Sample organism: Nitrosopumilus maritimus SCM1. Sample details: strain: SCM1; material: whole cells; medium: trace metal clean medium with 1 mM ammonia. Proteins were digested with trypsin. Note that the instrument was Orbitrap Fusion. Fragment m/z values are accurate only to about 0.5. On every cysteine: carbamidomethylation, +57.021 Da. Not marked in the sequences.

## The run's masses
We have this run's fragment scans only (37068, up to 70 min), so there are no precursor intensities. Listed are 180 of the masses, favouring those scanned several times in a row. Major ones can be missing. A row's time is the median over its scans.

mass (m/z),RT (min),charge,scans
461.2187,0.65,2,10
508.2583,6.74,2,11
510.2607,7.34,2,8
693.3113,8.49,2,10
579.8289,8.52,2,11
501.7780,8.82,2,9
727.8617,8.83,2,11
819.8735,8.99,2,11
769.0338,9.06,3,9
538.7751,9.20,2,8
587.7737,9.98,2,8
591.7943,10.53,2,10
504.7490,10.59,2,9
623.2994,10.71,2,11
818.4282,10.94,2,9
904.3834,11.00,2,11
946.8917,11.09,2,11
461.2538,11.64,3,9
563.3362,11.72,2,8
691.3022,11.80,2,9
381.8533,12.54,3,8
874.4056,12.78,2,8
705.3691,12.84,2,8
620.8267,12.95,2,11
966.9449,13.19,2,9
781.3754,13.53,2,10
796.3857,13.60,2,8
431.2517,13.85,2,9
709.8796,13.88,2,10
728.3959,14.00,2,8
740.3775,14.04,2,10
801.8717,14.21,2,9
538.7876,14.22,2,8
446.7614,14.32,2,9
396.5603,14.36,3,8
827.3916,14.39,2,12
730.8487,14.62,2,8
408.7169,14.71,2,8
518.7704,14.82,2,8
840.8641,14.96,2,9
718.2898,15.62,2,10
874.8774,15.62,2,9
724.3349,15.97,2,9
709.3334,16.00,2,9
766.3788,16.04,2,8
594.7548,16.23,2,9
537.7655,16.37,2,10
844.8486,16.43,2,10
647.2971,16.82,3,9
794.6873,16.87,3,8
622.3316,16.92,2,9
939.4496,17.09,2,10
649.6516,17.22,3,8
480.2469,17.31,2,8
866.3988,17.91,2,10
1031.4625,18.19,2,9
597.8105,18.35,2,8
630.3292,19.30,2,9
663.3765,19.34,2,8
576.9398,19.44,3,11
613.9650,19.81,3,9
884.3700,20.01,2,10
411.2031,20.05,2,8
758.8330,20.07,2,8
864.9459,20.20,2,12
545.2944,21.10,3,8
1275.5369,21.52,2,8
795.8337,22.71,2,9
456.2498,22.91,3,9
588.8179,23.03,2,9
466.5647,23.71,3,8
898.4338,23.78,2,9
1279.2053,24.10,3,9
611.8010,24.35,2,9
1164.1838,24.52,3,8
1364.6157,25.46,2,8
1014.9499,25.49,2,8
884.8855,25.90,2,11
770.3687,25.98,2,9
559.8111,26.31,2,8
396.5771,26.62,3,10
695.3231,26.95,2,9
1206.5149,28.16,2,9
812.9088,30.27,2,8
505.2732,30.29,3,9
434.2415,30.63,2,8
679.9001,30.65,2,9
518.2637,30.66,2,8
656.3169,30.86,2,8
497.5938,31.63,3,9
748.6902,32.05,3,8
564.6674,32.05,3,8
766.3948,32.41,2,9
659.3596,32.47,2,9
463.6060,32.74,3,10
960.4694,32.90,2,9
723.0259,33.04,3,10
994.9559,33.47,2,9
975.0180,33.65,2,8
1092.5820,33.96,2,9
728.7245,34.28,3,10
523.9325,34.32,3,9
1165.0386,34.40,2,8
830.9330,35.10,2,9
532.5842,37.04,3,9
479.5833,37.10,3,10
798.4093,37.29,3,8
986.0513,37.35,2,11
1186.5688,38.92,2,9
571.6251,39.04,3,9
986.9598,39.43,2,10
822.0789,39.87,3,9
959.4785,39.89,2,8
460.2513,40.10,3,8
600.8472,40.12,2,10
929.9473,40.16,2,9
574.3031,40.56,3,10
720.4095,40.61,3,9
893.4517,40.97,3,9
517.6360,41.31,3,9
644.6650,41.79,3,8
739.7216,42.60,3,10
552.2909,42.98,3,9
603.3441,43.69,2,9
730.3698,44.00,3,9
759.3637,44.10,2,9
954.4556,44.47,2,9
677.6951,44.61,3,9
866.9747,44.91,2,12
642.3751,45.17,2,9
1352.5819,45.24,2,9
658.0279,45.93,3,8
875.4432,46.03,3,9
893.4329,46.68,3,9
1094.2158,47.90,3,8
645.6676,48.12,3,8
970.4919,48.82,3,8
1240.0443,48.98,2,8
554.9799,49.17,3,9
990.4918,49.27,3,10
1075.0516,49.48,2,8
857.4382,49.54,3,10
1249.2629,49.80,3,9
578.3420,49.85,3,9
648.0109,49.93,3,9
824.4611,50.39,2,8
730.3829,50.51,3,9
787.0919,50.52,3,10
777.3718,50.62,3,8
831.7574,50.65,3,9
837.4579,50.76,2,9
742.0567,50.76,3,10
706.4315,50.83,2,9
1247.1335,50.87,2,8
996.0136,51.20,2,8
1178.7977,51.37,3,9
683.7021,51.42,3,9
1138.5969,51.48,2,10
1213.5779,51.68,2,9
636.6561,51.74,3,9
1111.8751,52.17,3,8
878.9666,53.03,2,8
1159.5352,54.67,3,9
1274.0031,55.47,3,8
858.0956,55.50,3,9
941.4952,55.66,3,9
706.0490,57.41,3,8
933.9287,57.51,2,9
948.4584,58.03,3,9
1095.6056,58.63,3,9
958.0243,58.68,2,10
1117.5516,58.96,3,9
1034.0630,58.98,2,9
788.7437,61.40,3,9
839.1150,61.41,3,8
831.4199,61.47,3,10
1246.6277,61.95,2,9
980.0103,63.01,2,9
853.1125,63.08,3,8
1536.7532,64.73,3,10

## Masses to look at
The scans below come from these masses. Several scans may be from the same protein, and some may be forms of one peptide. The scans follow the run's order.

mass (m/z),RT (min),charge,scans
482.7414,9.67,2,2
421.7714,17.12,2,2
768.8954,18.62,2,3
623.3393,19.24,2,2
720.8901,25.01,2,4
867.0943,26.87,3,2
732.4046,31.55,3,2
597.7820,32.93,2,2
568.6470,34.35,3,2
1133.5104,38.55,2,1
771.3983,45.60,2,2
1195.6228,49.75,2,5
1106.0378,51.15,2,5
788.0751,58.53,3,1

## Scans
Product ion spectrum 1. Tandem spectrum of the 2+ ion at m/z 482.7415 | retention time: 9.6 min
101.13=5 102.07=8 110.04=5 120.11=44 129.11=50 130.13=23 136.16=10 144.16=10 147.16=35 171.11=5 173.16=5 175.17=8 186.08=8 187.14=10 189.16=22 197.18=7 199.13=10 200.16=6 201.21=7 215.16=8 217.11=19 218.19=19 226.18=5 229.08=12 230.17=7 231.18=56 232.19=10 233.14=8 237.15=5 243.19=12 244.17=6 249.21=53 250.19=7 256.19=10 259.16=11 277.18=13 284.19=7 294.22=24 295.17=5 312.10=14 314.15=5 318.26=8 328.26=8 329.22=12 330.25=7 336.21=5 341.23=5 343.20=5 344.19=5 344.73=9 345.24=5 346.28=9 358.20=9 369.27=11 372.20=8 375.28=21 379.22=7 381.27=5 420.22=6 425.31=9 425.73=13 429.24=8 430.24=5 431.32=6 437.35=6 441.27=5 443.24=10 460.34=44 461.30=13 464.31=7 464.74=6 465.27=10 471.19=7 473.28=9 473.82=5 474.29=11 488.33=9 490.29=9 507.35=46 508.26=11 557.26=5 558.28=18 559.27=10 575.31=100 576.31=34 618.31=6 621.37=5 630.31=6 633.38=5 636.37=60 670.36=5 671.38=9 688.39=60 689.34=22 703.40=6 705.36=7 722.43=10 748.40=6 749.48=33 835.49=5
First choice: EFLDNQAK, near certain
Source protein: Acylneuraminate cytidylyltransferase (Nmar_0149, A9A1S8)
Peak assignments:
102.07,a(1)
120.11,Imm-F
129.11,y(1)-H2O
147.16,y(1)
201.21,y(2)-NH3
218.19,y(2)
249.21,a(2)
259.16,b(2)-H2O
277.18,b(2)
328.26,y(3)-H2O
329.22,y(3)-NH3
344.73,y(6)^2
346.28,y(3)
372.20,b(3)-H2O
443.24,y(4)-NH3
460.34,y(4)
461.30,y(4) M+1
473.82,precursor-H2O^2
557.26,y(5)-H2O
558.28,y(5)-NH3
575.31,y(5)
576.31,y(5) M+1
670.36,y(6)-H2O
671.38,y(6)-NH3
688.39,y(6)
689.34,y(6) M+1
835.49,y(7)

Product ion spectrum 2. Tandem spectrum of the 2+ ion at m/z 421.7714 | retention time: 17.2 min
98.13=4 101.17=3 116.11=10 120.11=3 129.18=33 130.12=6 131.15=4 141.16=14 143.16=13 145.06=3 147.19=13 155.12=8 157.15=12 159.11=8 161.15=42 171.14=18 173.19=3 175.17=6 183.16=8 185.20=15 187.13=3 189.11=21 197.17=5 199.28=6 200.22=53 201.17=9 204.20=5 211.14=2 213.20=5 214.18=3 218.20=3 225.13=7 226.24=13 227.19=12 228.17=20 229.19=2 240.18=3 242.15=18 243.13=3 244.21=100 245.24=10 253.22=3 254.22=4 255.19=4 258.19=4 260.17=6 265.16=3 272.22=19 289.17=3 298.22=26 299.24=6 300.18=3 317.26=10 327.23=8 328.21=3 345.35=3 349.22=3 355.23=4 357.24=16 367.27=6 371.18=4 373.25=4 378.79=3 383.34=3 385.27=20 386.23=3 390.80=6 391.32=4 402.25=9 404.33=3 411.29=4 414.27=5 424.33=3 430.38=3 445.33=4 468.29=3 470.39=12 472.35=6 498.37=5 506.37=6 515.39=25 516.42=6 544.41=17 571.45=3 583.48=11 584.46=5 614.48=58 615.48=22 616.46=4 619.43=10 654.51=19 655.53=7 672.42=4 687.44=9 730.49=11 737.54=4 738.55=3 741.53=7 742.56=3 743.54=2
First choice: TSAILIPK, near certain
Source protein: Uncharacterized protein (Nmar_1179, A9A5S0)
Peak assignments:
129.18,y(1)-H2O
147.19,y(1)
161.15,a(2)
171.14,b(2)-H2O
189.11,b(2)
226.24,y(2)-H2O
242.15,b(3)-H2O
244.21,y(2)
260.17,b(3)
355.23,b(4)-H2O
357.24,y(3)
373.25,b(4)
468.29,b(5)-H2O
470.39,y(4)
583.48,y(5)
584.46,y(5) M+1
654.51,y(6)
655.53,y(6) M+1
741.53,y(7)
742.56,y(7) M+1

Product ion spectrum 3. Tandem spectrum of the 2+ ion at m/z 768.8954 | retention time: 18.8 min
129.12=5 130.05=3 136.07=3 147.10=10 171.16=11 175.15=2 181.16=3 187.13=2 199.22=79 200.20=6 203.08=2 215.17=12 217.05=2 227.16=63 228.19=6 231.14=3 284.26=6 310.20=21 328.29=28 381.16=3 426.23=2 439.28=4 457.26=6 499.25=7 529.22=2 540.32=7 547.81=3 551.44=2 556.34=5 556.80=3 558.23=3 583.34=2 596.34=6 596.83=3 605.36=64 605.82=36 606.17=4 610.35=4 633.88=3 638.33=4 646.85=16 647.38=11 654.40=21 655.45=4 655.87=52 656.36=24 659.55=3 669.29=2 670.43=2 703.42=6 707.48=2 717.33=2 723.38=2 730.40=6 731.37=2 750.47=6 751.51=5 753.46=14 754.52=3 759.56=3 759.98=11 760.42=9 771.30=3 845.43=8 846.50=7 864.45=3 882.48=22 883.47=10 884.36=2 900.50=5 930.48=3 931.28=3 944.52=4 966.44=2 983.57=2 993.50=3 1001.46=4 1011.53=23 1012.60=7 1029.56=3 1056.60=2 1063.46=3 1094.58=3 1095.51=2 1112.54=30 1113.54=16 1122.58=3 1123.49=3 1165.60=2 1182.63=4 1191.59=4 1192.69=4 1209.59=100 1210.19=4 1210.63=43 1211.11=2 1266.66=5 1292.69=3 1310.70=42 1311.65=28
First choice: IITPTEEVNTEYK, near certain
Source protein: CARDB domain-containing protein (Nmar_0019, A9A510)
Peak assignments:
129.12,y(1)-H2O
136.07,Imm-Y
147.10,y(1)
199.22,a(2)
227.16,b(2)
310.20,y(2)
328.29,b(3)
439.28,y(3)
540.32,y(4)
556.80,y(9)^2
605.36,y(10)^2
646.85,y(11)-H2O^2
654.40,y(5)
655.45,b(6)
655.87,y(11)^2
753.46,y(6)
754.52,y(6) M+1
759.98,precursor-H2O^2
864.45,y(7)-H2O
882.48,y(7)
993.50,y(8)-H2O
1011.53,y(8)
1012.60,y(8) M+1
1094.58,y(9)-H2O
1112.54,y(9)
1113.54,y(9) M+1
1191.59,y(10)-H2O
1209.59,y(10)
1292.69,y(11)-H2O
1310.70,y(11)
1311.65,y(11) M+1

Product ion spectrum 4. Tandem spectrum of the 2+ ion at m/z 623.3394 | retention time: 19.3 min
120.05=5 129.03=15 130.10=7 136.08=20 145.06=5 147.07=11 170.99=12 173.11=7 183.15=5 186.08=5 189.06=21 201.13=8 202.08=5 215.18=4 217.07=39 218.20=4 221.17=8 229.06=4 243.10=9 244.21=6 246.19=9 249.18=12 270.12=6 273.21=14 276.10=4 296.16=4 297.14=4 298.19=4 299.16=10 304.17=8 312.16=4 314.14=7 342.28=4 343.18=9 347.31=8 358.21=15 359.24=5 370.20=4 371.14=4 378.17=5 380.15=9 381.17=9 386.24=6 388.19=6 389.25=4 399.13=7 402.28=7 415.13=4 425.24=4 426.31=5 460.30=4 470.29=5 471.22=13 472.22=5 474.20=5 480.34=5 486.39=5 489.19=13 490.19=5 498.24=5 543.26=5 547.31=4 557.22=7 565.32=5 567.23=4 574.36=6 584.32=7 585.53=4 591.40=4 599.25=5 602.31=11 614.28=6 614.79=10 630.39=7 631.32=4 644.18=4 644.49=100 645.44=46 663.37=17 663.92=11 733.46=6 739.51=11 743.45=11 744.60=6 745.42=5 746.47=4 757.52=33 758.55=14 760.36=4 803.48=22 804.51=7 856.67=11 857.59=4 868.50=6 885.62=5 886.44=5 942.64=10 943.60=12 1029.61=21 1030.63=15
First choice: TDSGQIPSLTVK, near certain
Source protein: 5 10-methylenetetrahydrofolate reductase-like protein (Nmar_1266, A9A1I3)
Peak assignments:
129.03,y(1)-H2O
147.07,y(1)
189.06,a(2)
217.07,b(2)
246.19,y(2)
276.10,a(3)
304.17,b(3)
343.18,b(4)-H2O
347.31,y(3)
460.30,y(4)
471.22,b(5)-H2O
489.19,b(5)
490.19,b(5) M+1
547.31,y(5)
584.32,b(6)-H2O
602.31,b(6)
644.49,y(6)
645.44,y(6) M+1
739.51,y(7)-H2O
757.52,y(7)
758.55,y(7) M+1
868.50,y(8)-NH3
885.62,y(8)
942.64,y(9)
1029.61,y(10)
1030.63,y(10) M+1

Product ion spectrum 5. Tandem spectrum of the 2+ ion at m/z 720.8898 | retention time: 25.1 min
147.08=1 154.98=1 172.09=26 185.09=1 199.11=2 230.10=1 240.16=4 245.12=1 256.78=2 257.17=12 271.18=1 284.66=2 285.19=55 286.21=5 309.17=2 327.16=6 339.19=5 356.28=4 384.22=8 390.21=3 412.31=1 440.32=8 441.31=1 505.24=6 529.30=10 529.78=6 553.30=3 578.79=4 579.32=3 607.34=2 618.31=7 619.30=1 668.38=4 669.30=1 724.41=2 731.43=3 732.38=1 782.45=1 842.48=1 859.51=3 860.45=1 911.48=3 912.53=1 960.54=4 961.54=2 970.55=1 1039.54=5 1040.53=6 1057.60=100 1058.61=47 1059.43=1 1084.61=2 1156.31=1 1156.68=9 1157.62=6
First choice: GNIVPTQIIDNEK, near certain
Source protein: Uncharacterized protein (Nmar_1179, A9A5S0)
Peak assignments:
172.09,b(2)
257.17,a(3)
285.19,b(3)
356.28,a(4)
384.22,b(4)
390.21,y(3)
505.24,y(4)
529.30,y(9)^2
578.79,y(10)^2
618.31,y(5)
619.30,y(5) M+1
731.43,y(6)
732.38,y(6) M+1
859.51,y(7)
860.45,y(7) M+1
960.54,y(8)
961.54,y(8) M+1
1039.54,y(9)-H2O
1040.53,y(9)-NH3
1057.60,y(9)
1058.61,y(9) M+1
1156.68,y(10)
1157.62,y(10) M+1

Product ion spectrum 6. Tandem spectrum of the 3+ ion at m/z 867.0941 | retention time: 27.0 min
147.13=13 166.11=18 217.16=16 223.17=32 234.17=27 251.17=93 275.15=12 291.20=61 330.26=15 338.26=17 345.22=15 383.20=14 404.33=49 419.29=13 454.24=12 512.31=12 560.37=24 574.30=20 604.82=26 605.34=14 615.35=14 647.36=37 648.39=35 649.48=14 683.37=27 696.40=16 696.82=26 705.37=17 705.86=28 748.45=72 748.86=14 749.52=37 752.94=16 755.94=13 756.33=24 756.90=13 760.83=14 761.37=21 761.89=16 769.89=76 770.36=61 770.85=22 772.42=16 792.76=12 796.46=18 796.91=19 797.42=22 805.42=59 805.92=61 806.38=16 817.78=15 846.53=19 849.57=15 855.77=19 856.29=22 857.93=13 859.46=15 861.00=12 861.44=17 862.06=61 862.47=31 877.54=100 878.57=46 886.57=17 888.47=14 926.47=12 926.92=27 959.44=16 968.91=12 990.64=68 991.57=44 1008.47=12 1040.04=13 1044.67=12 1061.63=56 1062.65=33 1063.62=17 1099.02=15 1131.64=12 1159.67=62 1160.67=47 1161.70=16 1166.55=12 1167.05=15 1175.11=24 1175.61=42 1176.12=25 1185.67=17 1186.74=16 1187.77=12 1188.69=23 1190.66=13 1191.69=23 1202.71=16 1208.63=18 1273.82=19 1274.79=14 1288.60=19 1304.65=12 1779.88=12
First choice: LHSVFVHSDDASNEALETSGVISGK, near certain
Source protein: Uncharacterized protein (Nmar_1179, A9A5S0)
Peak assignments:
147.13,y(1)
223.17,a(2)
251.17,b(2)
291.20,y(3)
338.26,b(3)
404.33,y(4)
419.29,b(4)-H2O
454.24,b(8)^2
560.37,y(6)
604.82,b(11)^2
647.36,y(7)
683.37,b(6)
696.40,y(14)^2 or b(13)-H2O^2
705.37,b(13)^2
748.45,y(8)
760.83,b(14)-H2O^2
769.89,b(14)^2
796.46,b(15)-H2O^2
805.42,b(15)^2
859.46,y(9)-H2O
861.44,precursor-H2O^3
862.06,b(16)^2
877.54,y(9)
878.57,y(9) M+1
926.92,b(17)^2
959.44,y(19)^2
990.64,y(10)
991.57,y(10) M+1
1008.47,y(20)^2
1040.04,b(20)-H2O^2
1061.63,y(11)
1062.65,y(11) M+1
1131.64,y(22)^2
1175.11,y(23)^2
1190.66,y(12)
1208.63,b(11)
1304.65,y(13)
1779.88,y(18)

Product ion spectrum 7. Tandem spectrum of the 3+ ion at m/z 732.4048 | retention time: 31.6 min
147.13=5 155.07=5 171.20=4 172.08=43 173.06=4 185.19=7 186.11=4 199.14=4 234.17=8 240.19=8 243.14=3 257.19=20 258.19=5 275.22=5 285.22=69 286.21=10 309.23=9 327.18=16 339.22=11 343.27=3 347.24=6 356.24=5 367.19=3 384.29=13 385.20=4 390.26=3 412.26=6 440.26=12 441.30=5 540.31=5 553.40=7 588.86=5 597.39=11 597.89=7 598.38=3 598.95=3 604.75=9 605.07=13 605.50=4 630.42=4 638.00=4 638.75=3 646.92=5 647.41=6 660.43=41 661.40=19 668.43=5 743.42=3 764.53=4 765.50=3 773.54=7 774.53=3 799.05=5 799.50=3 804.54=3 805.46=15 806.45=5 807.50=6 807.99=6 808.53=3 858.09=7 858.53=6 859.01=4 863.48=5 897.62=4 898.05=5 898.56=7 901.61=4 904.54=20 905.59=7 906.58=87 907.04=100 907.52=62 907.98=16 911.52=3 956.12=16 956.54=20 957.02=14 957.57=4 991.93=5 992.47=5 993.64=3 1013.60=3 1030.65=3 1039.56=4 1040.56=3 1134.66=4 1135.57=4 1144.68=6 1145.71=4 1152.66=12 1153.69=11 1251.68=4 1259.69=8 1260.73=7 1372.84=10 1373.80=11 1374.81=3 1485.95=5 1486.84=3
Relative to scan 5, the neutral mass is about 754.43 Da heavier. The peaks in common include scan 5's b(2), b(3) and b(4). Shifted by that mass, divided by the ion's charge: that scan's y(3) to 1144.68 (y(10) here), y(4) to 1259.69 (y(11) here), y(5) to 1372.84 (y(12) here), y(6) to 1485.95 (y(13) here), y(9)^2 to 906.58 (y(16)^2 here).
First choice: GNIVPTQIIDNEKIPTDISK, near certain
Source protein: Uncharacterized protein (Nmar_1179, A9A5S0)
Peak assignments:
147.13,y(1)
155.07,b(2)-NH3
172.08,b(2)
234.17,y(2)
257.19,a(3)
285.22,b(3)
347.24,y(3)
384.29,b(4)
385.20,b(4) M+1
605.07,y(16)^3
630.42,y(11)^2
660.43,y(6)
661.40,y(6) M+1
743.42,y(13)^2
773.54,y(7)
774.53,y(7) M+1
805.46,b(8)-H2O
807.50,y(14)^2
858.09,y(15)^2
901.61,y(8)
906.58,y(16)^2
956.12,y(17)^2
1013.60,y(9)-NH3
1030.65,y(9)
1144.68,y(10)
1145.71,y(10) M+1
1259.69,y(11)
1260.73,y(11) M+1
1372.84,y(12)
1485.95,y(13)
1486.84,y(13) M+1

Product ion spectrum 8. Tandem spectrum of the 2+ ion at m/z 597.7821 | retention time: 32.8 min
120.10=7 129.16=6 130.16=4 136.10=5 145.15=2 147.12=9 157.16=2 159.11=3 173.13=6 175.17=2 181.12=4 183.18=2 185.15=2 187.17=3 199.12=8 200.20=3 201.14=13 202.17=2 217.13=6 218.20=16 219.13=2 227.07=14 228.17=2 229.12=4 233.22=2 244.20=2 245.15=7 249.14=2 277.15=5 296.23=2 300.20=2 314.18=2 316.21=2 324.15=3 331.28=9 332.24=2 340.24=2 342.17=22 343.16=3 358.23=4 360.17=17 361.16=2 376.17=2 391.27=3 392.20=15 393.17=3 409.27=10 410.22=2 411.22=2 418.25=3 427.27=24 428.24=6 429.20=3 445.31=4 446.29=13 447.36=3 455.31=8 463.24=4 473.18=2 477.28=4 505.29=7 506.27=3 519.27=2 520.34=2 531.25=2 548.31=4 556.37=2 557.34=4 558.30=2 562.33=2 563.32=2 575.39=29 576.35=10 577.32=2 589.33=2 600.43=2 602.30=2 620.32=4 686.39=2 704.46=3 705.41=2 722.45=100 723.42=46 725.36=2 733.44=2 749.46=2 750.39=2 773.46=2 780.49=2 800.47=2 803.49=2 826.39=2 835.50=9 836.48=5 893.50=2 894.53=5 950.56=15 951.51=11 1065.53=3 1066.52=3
First choice: EDDIFEDIAK, near certain
Source protein: Acylneuraminate cytidylyltransferase (Nmar_0149, A9A1S8)
Peak assignments:
120.10,Imm-F
129.16,y(1)-H2O
147.12,y(1)
201.14,y(2)-NH3
217.13,a(2)
218.20,y(2)
227.07,b(2)-H2O
245.15,b(2)
331.28,y(3)
342.17,b(3)-H2O
360.17,b(3)
361.16,b(3) M+1
409.27,y(7)-H2O^2
418.25,y(7)^2
445.31,a(4)
446.29,y(4)
447.36,y(4) M+1
455.31,b(4)-H2O
557.34,y(5)-H2O
575.39,y(5)
576.35,y(5) M+1
620.32,b(5)
704.46,y(6)-H2O
722.45,y(6)
723.42,y(6) M+1
749.46,b(6)
835.50,y(7)
950.56,y(8)
951.51,y(8) M+1
1065.53,y(9)

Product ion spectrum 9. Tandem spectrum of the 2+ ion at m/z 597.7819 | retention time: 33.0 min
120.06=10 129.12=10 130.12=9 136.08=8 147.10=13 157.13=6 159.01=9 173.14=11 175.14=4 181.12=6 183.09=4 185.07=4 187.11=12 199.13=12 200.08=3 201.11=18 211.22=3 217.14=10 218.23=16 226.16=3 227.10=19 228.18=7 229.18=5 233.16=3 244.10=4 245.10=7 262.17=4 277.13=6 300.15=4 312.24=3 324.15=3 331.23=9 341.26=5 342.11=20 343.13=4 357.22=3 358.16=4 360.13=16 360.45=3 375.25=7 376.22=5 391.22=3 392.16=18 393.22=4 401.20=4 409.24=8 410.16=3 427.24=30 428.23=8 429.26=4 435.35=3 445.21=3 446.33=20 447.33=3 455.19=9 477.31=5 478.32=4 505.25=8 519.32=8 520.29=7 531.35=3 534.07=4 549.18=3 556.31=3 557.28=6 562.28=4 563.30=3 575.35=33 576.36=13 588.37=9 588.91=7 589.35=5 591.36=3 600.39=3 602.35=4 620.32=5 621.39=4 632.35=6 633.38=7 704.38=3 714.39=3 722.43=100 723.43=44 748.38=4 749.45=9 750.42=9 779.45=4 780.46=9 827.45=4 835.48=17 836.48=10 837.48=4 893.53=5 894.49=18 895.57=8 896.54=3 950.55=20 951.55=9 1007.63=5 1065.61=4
Same precursor as scan 8 and at about the same time. Recurring here: that scan's y(2), y(3), y(4), y(5), y(6), y(7), y(8) and y(9).
First choice: EDDIFEDIAK, near certain
Source protein: Acylneuraminate cytidylyltransferase (Nmar_0149, A9A1S8)
Peak assignments:
120.06,Imm-F
129.12,y(1)-H2O
147.10,y(1)
201.11,y(2)-NH3
217.14,a(2)
218.23,y(2)
227.10,b(2)-H2O
245.10,b(2)
331.23,y(3)
342.11,b(3)-H2O
360.13,b(3)
445.21,a(4)
446.33,y(4)
447.33,y(4) M+1
455.19,b(4)-H2O
557.28,y(5)-H2O
575.35,y(5)
576.36,y(5) M+1
602.35,b(5)-H2O
620.32,b(5)
704.38,y(6)-H2O
722.43,y(6)
723.43,y(6) M+1
749.45,b(6)
835.48,y(7)
836.48,y(7) M+1
950.55,y(8)
951.55,y(8) M+1
1065.61,y(9)

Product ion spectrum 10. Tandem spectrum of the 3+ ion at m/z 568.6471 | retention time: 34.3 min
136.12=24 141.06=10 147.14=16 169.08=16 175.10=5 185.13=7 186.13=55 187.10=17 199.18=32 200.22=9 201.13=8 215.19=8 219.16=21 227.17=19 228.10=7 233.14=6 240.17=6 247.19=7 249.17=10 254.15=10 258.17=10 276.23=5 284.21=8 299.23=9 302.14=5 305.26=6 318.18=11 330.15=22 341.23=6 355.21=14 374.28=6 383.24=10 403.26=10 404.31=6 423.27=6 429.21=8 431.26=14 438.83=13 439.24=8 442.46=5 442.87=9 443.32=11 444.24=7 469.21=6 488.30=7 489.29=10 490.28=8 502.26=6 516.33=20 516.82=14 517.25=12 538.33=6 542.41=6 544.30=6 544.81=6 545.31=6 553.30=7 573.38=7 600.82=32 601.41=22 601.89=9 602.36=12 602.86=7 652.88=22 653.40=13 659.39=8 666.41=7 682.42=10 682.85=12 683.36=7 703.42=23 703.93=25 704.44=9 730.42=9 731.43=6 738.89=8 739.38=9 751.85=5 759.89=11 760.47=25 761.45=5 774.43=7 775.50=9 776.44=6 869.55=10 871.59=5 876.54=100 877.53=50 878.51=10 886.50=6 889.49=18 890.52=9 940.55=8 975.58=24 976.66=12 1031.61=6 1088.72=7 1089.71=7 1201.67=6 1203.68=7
First choice: ANLTTDIVPLKDFEK, near certain
Source protein: Acylneuraminate cytidylyltransferase (Nmar_0149, A9A1S8)
Peak assignments:
147.14,y(1)
169.08,b(2)-NH3
186.13,b(2)
258.17,y(2)-H2O
276.23,y(2)
299.23,b(3)
383.24,b(4)-NH3
423.27,y(3)
438.83,y(7)^2
488.30,y(8)^2
538.33,y(4)
544.81,y(9)^2
652.88,y(11)^2
666.41,y(5)
703.42,y(12)^2
759.89,y(13)^2
876.54,y(7)
877.53,y(7) M+1
975.58,y(8)
976.66,y(8) M+1
1088.72,y(9)
1203.68,y(10)

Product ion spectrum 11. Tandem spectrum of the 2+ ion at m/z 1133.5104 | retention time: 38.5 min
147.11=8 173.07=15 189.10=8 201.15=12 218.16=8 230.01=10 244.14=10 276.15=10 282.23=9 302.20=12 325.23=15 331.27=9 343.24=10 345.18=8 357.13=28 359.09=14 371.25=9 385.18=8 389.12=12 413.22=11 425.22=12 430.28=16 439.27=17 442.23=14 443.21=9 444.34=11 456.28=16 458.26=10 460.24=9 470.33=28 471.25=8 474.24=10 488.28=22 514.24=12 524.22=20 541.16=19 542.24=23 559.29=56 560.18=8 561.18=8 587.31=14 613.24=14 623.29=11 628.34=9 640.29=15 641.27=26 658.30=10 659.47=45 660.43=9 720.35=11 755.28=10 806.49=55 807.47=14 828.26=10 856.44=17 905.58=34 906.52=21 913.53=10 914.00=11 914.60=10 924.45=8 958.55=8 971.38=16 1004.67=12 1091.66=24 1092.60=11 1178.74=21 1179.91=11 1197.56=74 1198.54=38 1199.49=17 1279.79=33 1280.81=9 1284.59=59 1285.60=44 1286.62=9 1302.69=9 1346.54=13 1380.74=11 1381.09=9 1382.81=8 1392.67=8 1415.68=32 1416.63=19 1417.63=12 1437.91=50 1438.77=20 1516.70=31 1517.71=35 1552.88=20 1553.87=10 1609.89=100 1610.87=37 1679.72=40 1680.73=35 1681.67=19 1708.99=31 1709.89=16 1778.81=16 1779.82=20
First choice: GMISVVYTMSPEDTNAMYEK, near certain
Source protein: Uncharacterized protein (Nmar_1179, A9A5S0)
Peak assignments:
147.11,y(1)
189.10,b(2)
276.15,y(2)
302.20,b(3)
371.25,b(4)-H2O
389.12,b(4)
439.27,y(3)
460.24,a(5)
470.33,b(5)-H2O
471.25,b(5)-H2O M+1
488.28,b(5)
559.29,a(6)
587.31,b(6)
623.29,y(5)-H2O
641.27,y(5)
755.28,y(6)
856.44,y(7)
971.38,y(8)
1197.56,y(10)
1198.54,y(10) M+1
1284.59,y(11)
1285.60,y(11) M+1
1382.81,a(13)
1392.67,b(13)-H2O
1415.68,y(12)
1416.63,y(12) M+1
1516.70,y(13)
1517.71,y(13) M+1
1679.72,y(14)
1680.73,y(14) M+1
1778.81,y(15)
1779.82,y(15) M+1

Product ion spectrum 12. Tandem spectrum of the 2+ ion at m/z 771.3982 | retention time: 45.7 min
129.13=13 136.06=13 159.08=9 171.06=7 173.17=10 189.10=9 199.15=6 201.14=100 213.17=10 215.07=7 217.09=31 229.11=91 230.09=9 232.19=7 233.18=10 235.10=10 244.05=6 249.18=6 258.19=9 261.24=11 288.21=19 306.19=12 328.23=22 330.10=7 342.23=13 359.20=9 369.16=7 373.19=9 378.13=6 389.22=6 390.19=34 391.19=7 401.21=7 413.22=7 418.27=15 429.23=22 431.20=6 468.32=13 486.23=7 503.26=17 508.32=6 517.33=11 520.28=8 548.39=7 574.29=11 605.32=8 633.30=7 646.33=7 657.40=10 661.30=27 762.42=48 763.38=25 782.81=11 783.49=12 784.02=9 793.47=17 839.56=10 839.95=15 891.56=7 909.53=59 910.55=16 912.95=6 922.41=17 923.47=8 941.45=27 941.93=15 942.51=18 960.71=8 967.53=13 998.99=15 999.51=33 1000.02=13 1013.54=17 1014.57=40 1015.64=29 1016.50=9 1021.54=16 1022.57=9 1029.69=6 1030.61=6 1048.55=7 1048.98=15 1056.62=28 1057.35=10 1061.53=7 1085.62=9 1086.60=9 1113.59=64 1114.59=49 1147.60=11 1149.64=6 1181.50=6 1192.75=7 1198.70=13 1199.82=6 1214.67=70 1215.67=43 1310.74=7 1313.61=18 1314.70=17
First choice: DIVTGFFTSAINEK, near certain
Source protein: Acylneuraminate cytidylyltransferase (Nmar_0149, A9A1S8)
Peak assignments:
129.13,y(1)-H2O
201.14,a(2)
229.11,b(2)
258.19,y(2)-H2O
328.23,b(3)
373.19,y(3)-NH3
390.19,y(3)
391.19,y(3) M+1
401.21,a(4)
429.23,b(4)
468.32,b(5)-H2O
503.26,y(4)
548.39,y(10)-H2O^2
574.29,y(5)
605.32,a(6)
633.30,b(6)
657.40,y(12)^2
661.30,y(6)
891.56,y(8)-H2O
909.53,y(8)
910.55,y(8) M+1
1021.54,b(10)-H2O
1022.57,b(10)-H2O M+1
1056.62,y(9)
1113.59,y(10)
1114.59,y(10) M+1
1214.67,y(11)
1215.67,y(11) M+1
1313.61,y(12)
1314.70,y(12) M+1

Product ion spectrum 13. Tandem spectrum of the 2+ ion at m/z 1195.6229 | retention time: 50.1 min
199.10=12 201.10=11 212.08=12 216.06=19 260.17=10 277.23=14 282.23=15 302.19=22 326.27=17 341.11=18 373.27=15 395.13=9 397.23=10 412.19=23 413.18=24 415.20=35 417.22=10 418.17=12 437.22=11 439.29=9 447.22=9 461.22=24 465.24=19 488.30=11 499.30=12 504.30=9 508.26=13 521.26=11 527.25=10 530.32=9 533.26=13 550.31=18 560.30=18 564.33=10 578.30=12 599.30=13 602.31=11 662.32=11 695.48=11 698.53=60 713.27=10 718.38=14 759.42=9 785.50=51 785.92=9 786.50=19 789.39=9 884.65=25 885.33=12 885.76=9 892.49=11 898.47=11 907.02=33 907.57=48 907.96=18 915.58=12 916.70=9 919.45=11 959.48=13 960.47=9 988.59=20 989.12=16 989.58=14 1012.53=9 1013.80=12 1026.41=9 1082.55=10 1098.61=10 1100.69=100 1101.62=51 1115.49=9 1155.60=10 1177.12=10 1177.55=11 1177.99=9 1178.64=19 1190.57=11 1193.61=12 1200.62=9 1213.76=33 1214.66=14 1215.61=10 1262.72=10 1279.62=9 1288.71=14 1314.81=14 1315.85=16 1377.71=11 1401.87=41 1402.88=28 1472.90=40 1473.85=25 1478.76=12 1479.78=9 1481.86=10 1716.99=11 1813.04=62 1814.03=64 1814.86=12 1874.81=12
First choice: LSVDYPNEASTISEVSPLDLLK, near certain
Source protein: Uncharacterized protein (Nmar_1179, A9A5S0)
Peak assignments:
201.10,b(2)
260.17,y(2)
282.23,b(3)-H2O
373.27,y(3)
397.23,b(4)-H2O
415.20,b(4)
488.30,y(4)
550.31,a(5)
560.30,b(5)-H2O
578.30,b(5)
698.53,y(6)
785.50,y(7)
789.39,b(7)
884.65,y(8)
907.02,y(17)^2
988.59,y(18)^2
1013.80,y(9)
1100.69,y(10)
1101.62,y(10) M+1
1177.55,b(11)
1213.76,y(11)
1214.66,y(11) M+1
1262.72,a(12)
1314.81,y(12)
1377.71,b(13)
1401.87,y(13)
1402.88,y(13) M+1
1472.90,y(14)
1473.85,y(14) M+1
1478.76,a(14)
1813.04,y(17)
1814.03,y(17) M+1

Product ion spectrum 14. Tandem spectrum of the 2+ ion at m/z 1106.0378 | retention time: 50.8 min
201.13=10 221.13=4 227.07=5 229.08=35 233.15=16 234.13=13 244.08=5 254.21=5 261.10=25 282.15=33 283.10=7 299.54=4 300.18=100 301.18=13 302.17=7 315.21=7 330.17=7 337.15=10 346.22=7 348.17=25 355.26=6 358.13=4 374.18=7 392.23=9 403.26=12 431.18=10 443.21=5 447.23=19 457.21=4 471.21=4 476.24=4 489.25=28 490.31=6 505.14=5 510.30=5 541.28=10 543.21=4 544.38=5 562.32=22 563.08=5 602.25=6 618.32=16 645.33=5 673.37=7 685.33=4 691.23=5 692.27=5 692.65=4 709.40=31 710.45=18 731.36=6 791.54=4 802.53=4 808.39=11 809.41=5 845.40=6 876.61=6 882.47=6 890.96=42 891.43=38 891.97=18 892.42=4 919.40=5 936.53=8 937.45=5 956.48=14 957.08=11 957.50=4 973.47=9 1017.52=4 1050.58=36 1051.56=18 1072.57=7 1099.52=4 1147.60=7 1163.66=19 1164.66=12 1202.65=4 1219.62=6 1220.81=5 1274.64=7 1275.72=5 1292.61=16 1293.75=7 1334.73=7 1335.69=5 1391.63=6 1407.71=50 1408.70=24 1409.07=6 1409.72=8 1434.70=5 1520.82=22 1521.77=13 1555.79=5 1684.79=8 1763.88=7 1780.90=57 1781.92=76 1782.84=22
First choice: EVAMPYIDEINQVFDVNSK, near certain
Source protein: Uncharacterized protein (Nmar_1179, A9A5S0)
Peak assignments:
201.13,a(2)
229.08,b(2)
234.13,y(2)
282.15,b(3)-H2O
300.18,b(3)
330.17,y(3)-H2O
348.17,y(3)
403.26,a(4)
431.18,b(4)
447.23,y(4)
510.30,b(5)-H2O
544.38,y(5)-H2O
562.32,y(5)
673.37,b(6)-H2O
692.27,y(6)-NH3
709.40,y(6)
710.45,y(6) M+1
808.39,y(7)
809.41,y(7) M+1
890.96,y(15)^2
919.40,b(8)
936.53,y(8)
937.45,y(8) M+1
956.48,y(16)^2
1050.58,y(9)
1051.56,y(9) M+1
1163.66,y(10)
1164.66,y(10) M+1
1274.64,y(11)-H2O
1292.61,y(11)
1293.75,y(11) M+1
1407.71,y(12)
1408.70,y(12) M+1
1520.82,y(13)
1521.77,y(13) M+1
1763.88,y(15)-NH3
1780.90,y(15)
1781.92,y(15) M+1

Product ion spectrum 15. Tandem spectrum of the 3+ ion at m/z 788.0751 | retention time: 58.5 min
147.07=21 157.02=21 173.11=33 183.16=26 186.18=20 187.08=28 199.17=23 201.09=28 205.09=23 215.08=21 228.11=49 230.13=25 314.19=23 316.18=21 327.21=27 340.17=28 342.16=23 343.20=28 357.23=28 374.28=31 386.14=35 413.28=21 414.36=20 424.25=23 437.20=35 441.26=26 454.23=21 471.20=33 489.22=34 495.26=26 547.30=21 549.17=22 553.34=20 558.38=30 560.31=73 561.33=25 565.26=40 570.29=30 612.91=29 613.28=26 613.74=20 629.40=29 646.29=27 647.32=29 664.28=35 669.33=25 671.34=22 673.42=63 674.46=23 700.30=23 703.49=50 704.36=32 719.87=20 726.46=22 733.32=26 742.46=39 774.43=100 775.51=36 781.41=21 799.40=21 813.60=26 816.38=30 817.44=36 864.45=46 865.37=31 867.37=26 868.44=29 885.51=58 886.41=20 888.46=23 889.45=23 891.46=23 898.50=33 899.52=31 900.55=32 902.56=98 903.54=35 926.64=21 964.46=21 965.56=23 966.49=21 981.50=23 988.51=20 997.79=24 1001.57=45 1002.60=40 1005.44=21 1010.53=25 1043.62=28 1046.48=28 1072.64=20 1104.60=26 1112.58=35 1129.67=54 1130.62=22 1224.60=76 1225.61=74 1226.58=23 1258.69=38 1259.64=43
First choice: GFMTQVVQNVEQVQTLADNLK, near certain
Source protein: 5 10-methylenetetrahydrofolate reductase-like protein (Nmar_1266, A9A1I3)
Peak assignments:
147.07,y(1)
187.08,b(2)-H2O
205.09,b(2)
357.23,y(3)-NH3
374.28,y(3)
437.20,b(4)
489.22,y(4)
560.31,y(5)
561.33,y(5) M+1
565.26,b(5)
646.29,b(6)-H2O
647.32,b(6)-NH3
664.28,b(6)
673.42,y(6)
674.46,y(6) M+1
774.43,y(7)
775.51,y(7) M+1
891.46,b(8)
902.56,y(8)
903.54,y(8) M+1
988.51,b(9)-NH3
1001.57,y(9)
1005.44,b(9)
1104.60,b(10)
1129.67,y(10)
1130.62,y(10) M+1
1258.69,y(11)

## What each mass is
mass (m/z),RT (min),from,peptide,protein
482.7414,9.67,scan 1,EFLDNQAK,Acylneuraminate cytidylyltransferase (A9A1S8)
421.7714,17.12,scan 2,TSAILIPK,Uncharacterized protein (A9A5S0)
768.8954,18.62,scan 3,IITPTEEVNTEYK,CARDB domain-containing protein (A9A510)
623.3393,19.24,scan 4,TDSGQIPSLTVK,5 10-methylenetetrahydrofolate reductase-like protein (A9A1I3)
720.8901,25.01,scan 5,GNIVPTQIIDNEK,Uncharacterized protein (A9A5S0)
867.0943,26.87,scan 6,LHSVFVHSDDASNEALETSGVISGK,Uncharacterized protein (A9A5S0)
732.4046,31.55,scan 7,GNIVPTQIIDNEKIPTDISK,Uncharacterized protein (A9A5S0)
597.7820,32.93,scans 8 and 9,EDDIFEDIAK,Acylneuraminate cytidylyltransferase (A9A1S8)
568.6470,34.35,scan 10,ANLTTDIVPLKDFEK,Acylneuraminate cytidylyltransferase (A9A1S8)
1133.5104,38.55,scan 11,GMISVVYTMSPEDTNAMYEK,Uncharacterized protein (A9A5S0)
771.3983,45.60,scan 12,DIVTGFFTSAINEK,Acylneuraminate cytidylyltransferase (A9A1S8)
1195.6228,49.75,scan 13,LSVDYPNEASTISEVSPLDLLK,Uncharacterized protein (A9A5S0)
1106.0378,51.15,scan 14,EVAMPYIDEINQVFDVNSK,Uncharacterized protein (A9A5S0)
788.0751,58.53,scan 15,GFMTQVVQNVEQVQTLADNLK,5 10-methylenetetrahydrofolate reductase-like protein (A9A1I3)

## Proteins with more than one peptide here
- Scans 1, 8, 9, 10 and 12: 4 peptides of Acylneuraminate cytidylyltransferase (Nmar_0149, A9A1S8). These scans cover residues 54-63, 128-141, 167-181 and 234-241 of its 247 residues.
- Scans 2, 5, 6, 7, 11, 13 and 14: 7 peptides of Uncharacterized protein (Nmar_1179, A9A5S0). These scans cover residues 120-191, 231-252 and 290-309 of its 381 residues.
- Scans 4 and 15: 2 peptides of 5 10-methylenetetrahydrofolate reductase-like protein (Nmar_1266, A9A1I3). These scans cover residues 111-122 and 158-178 of its 245 residues.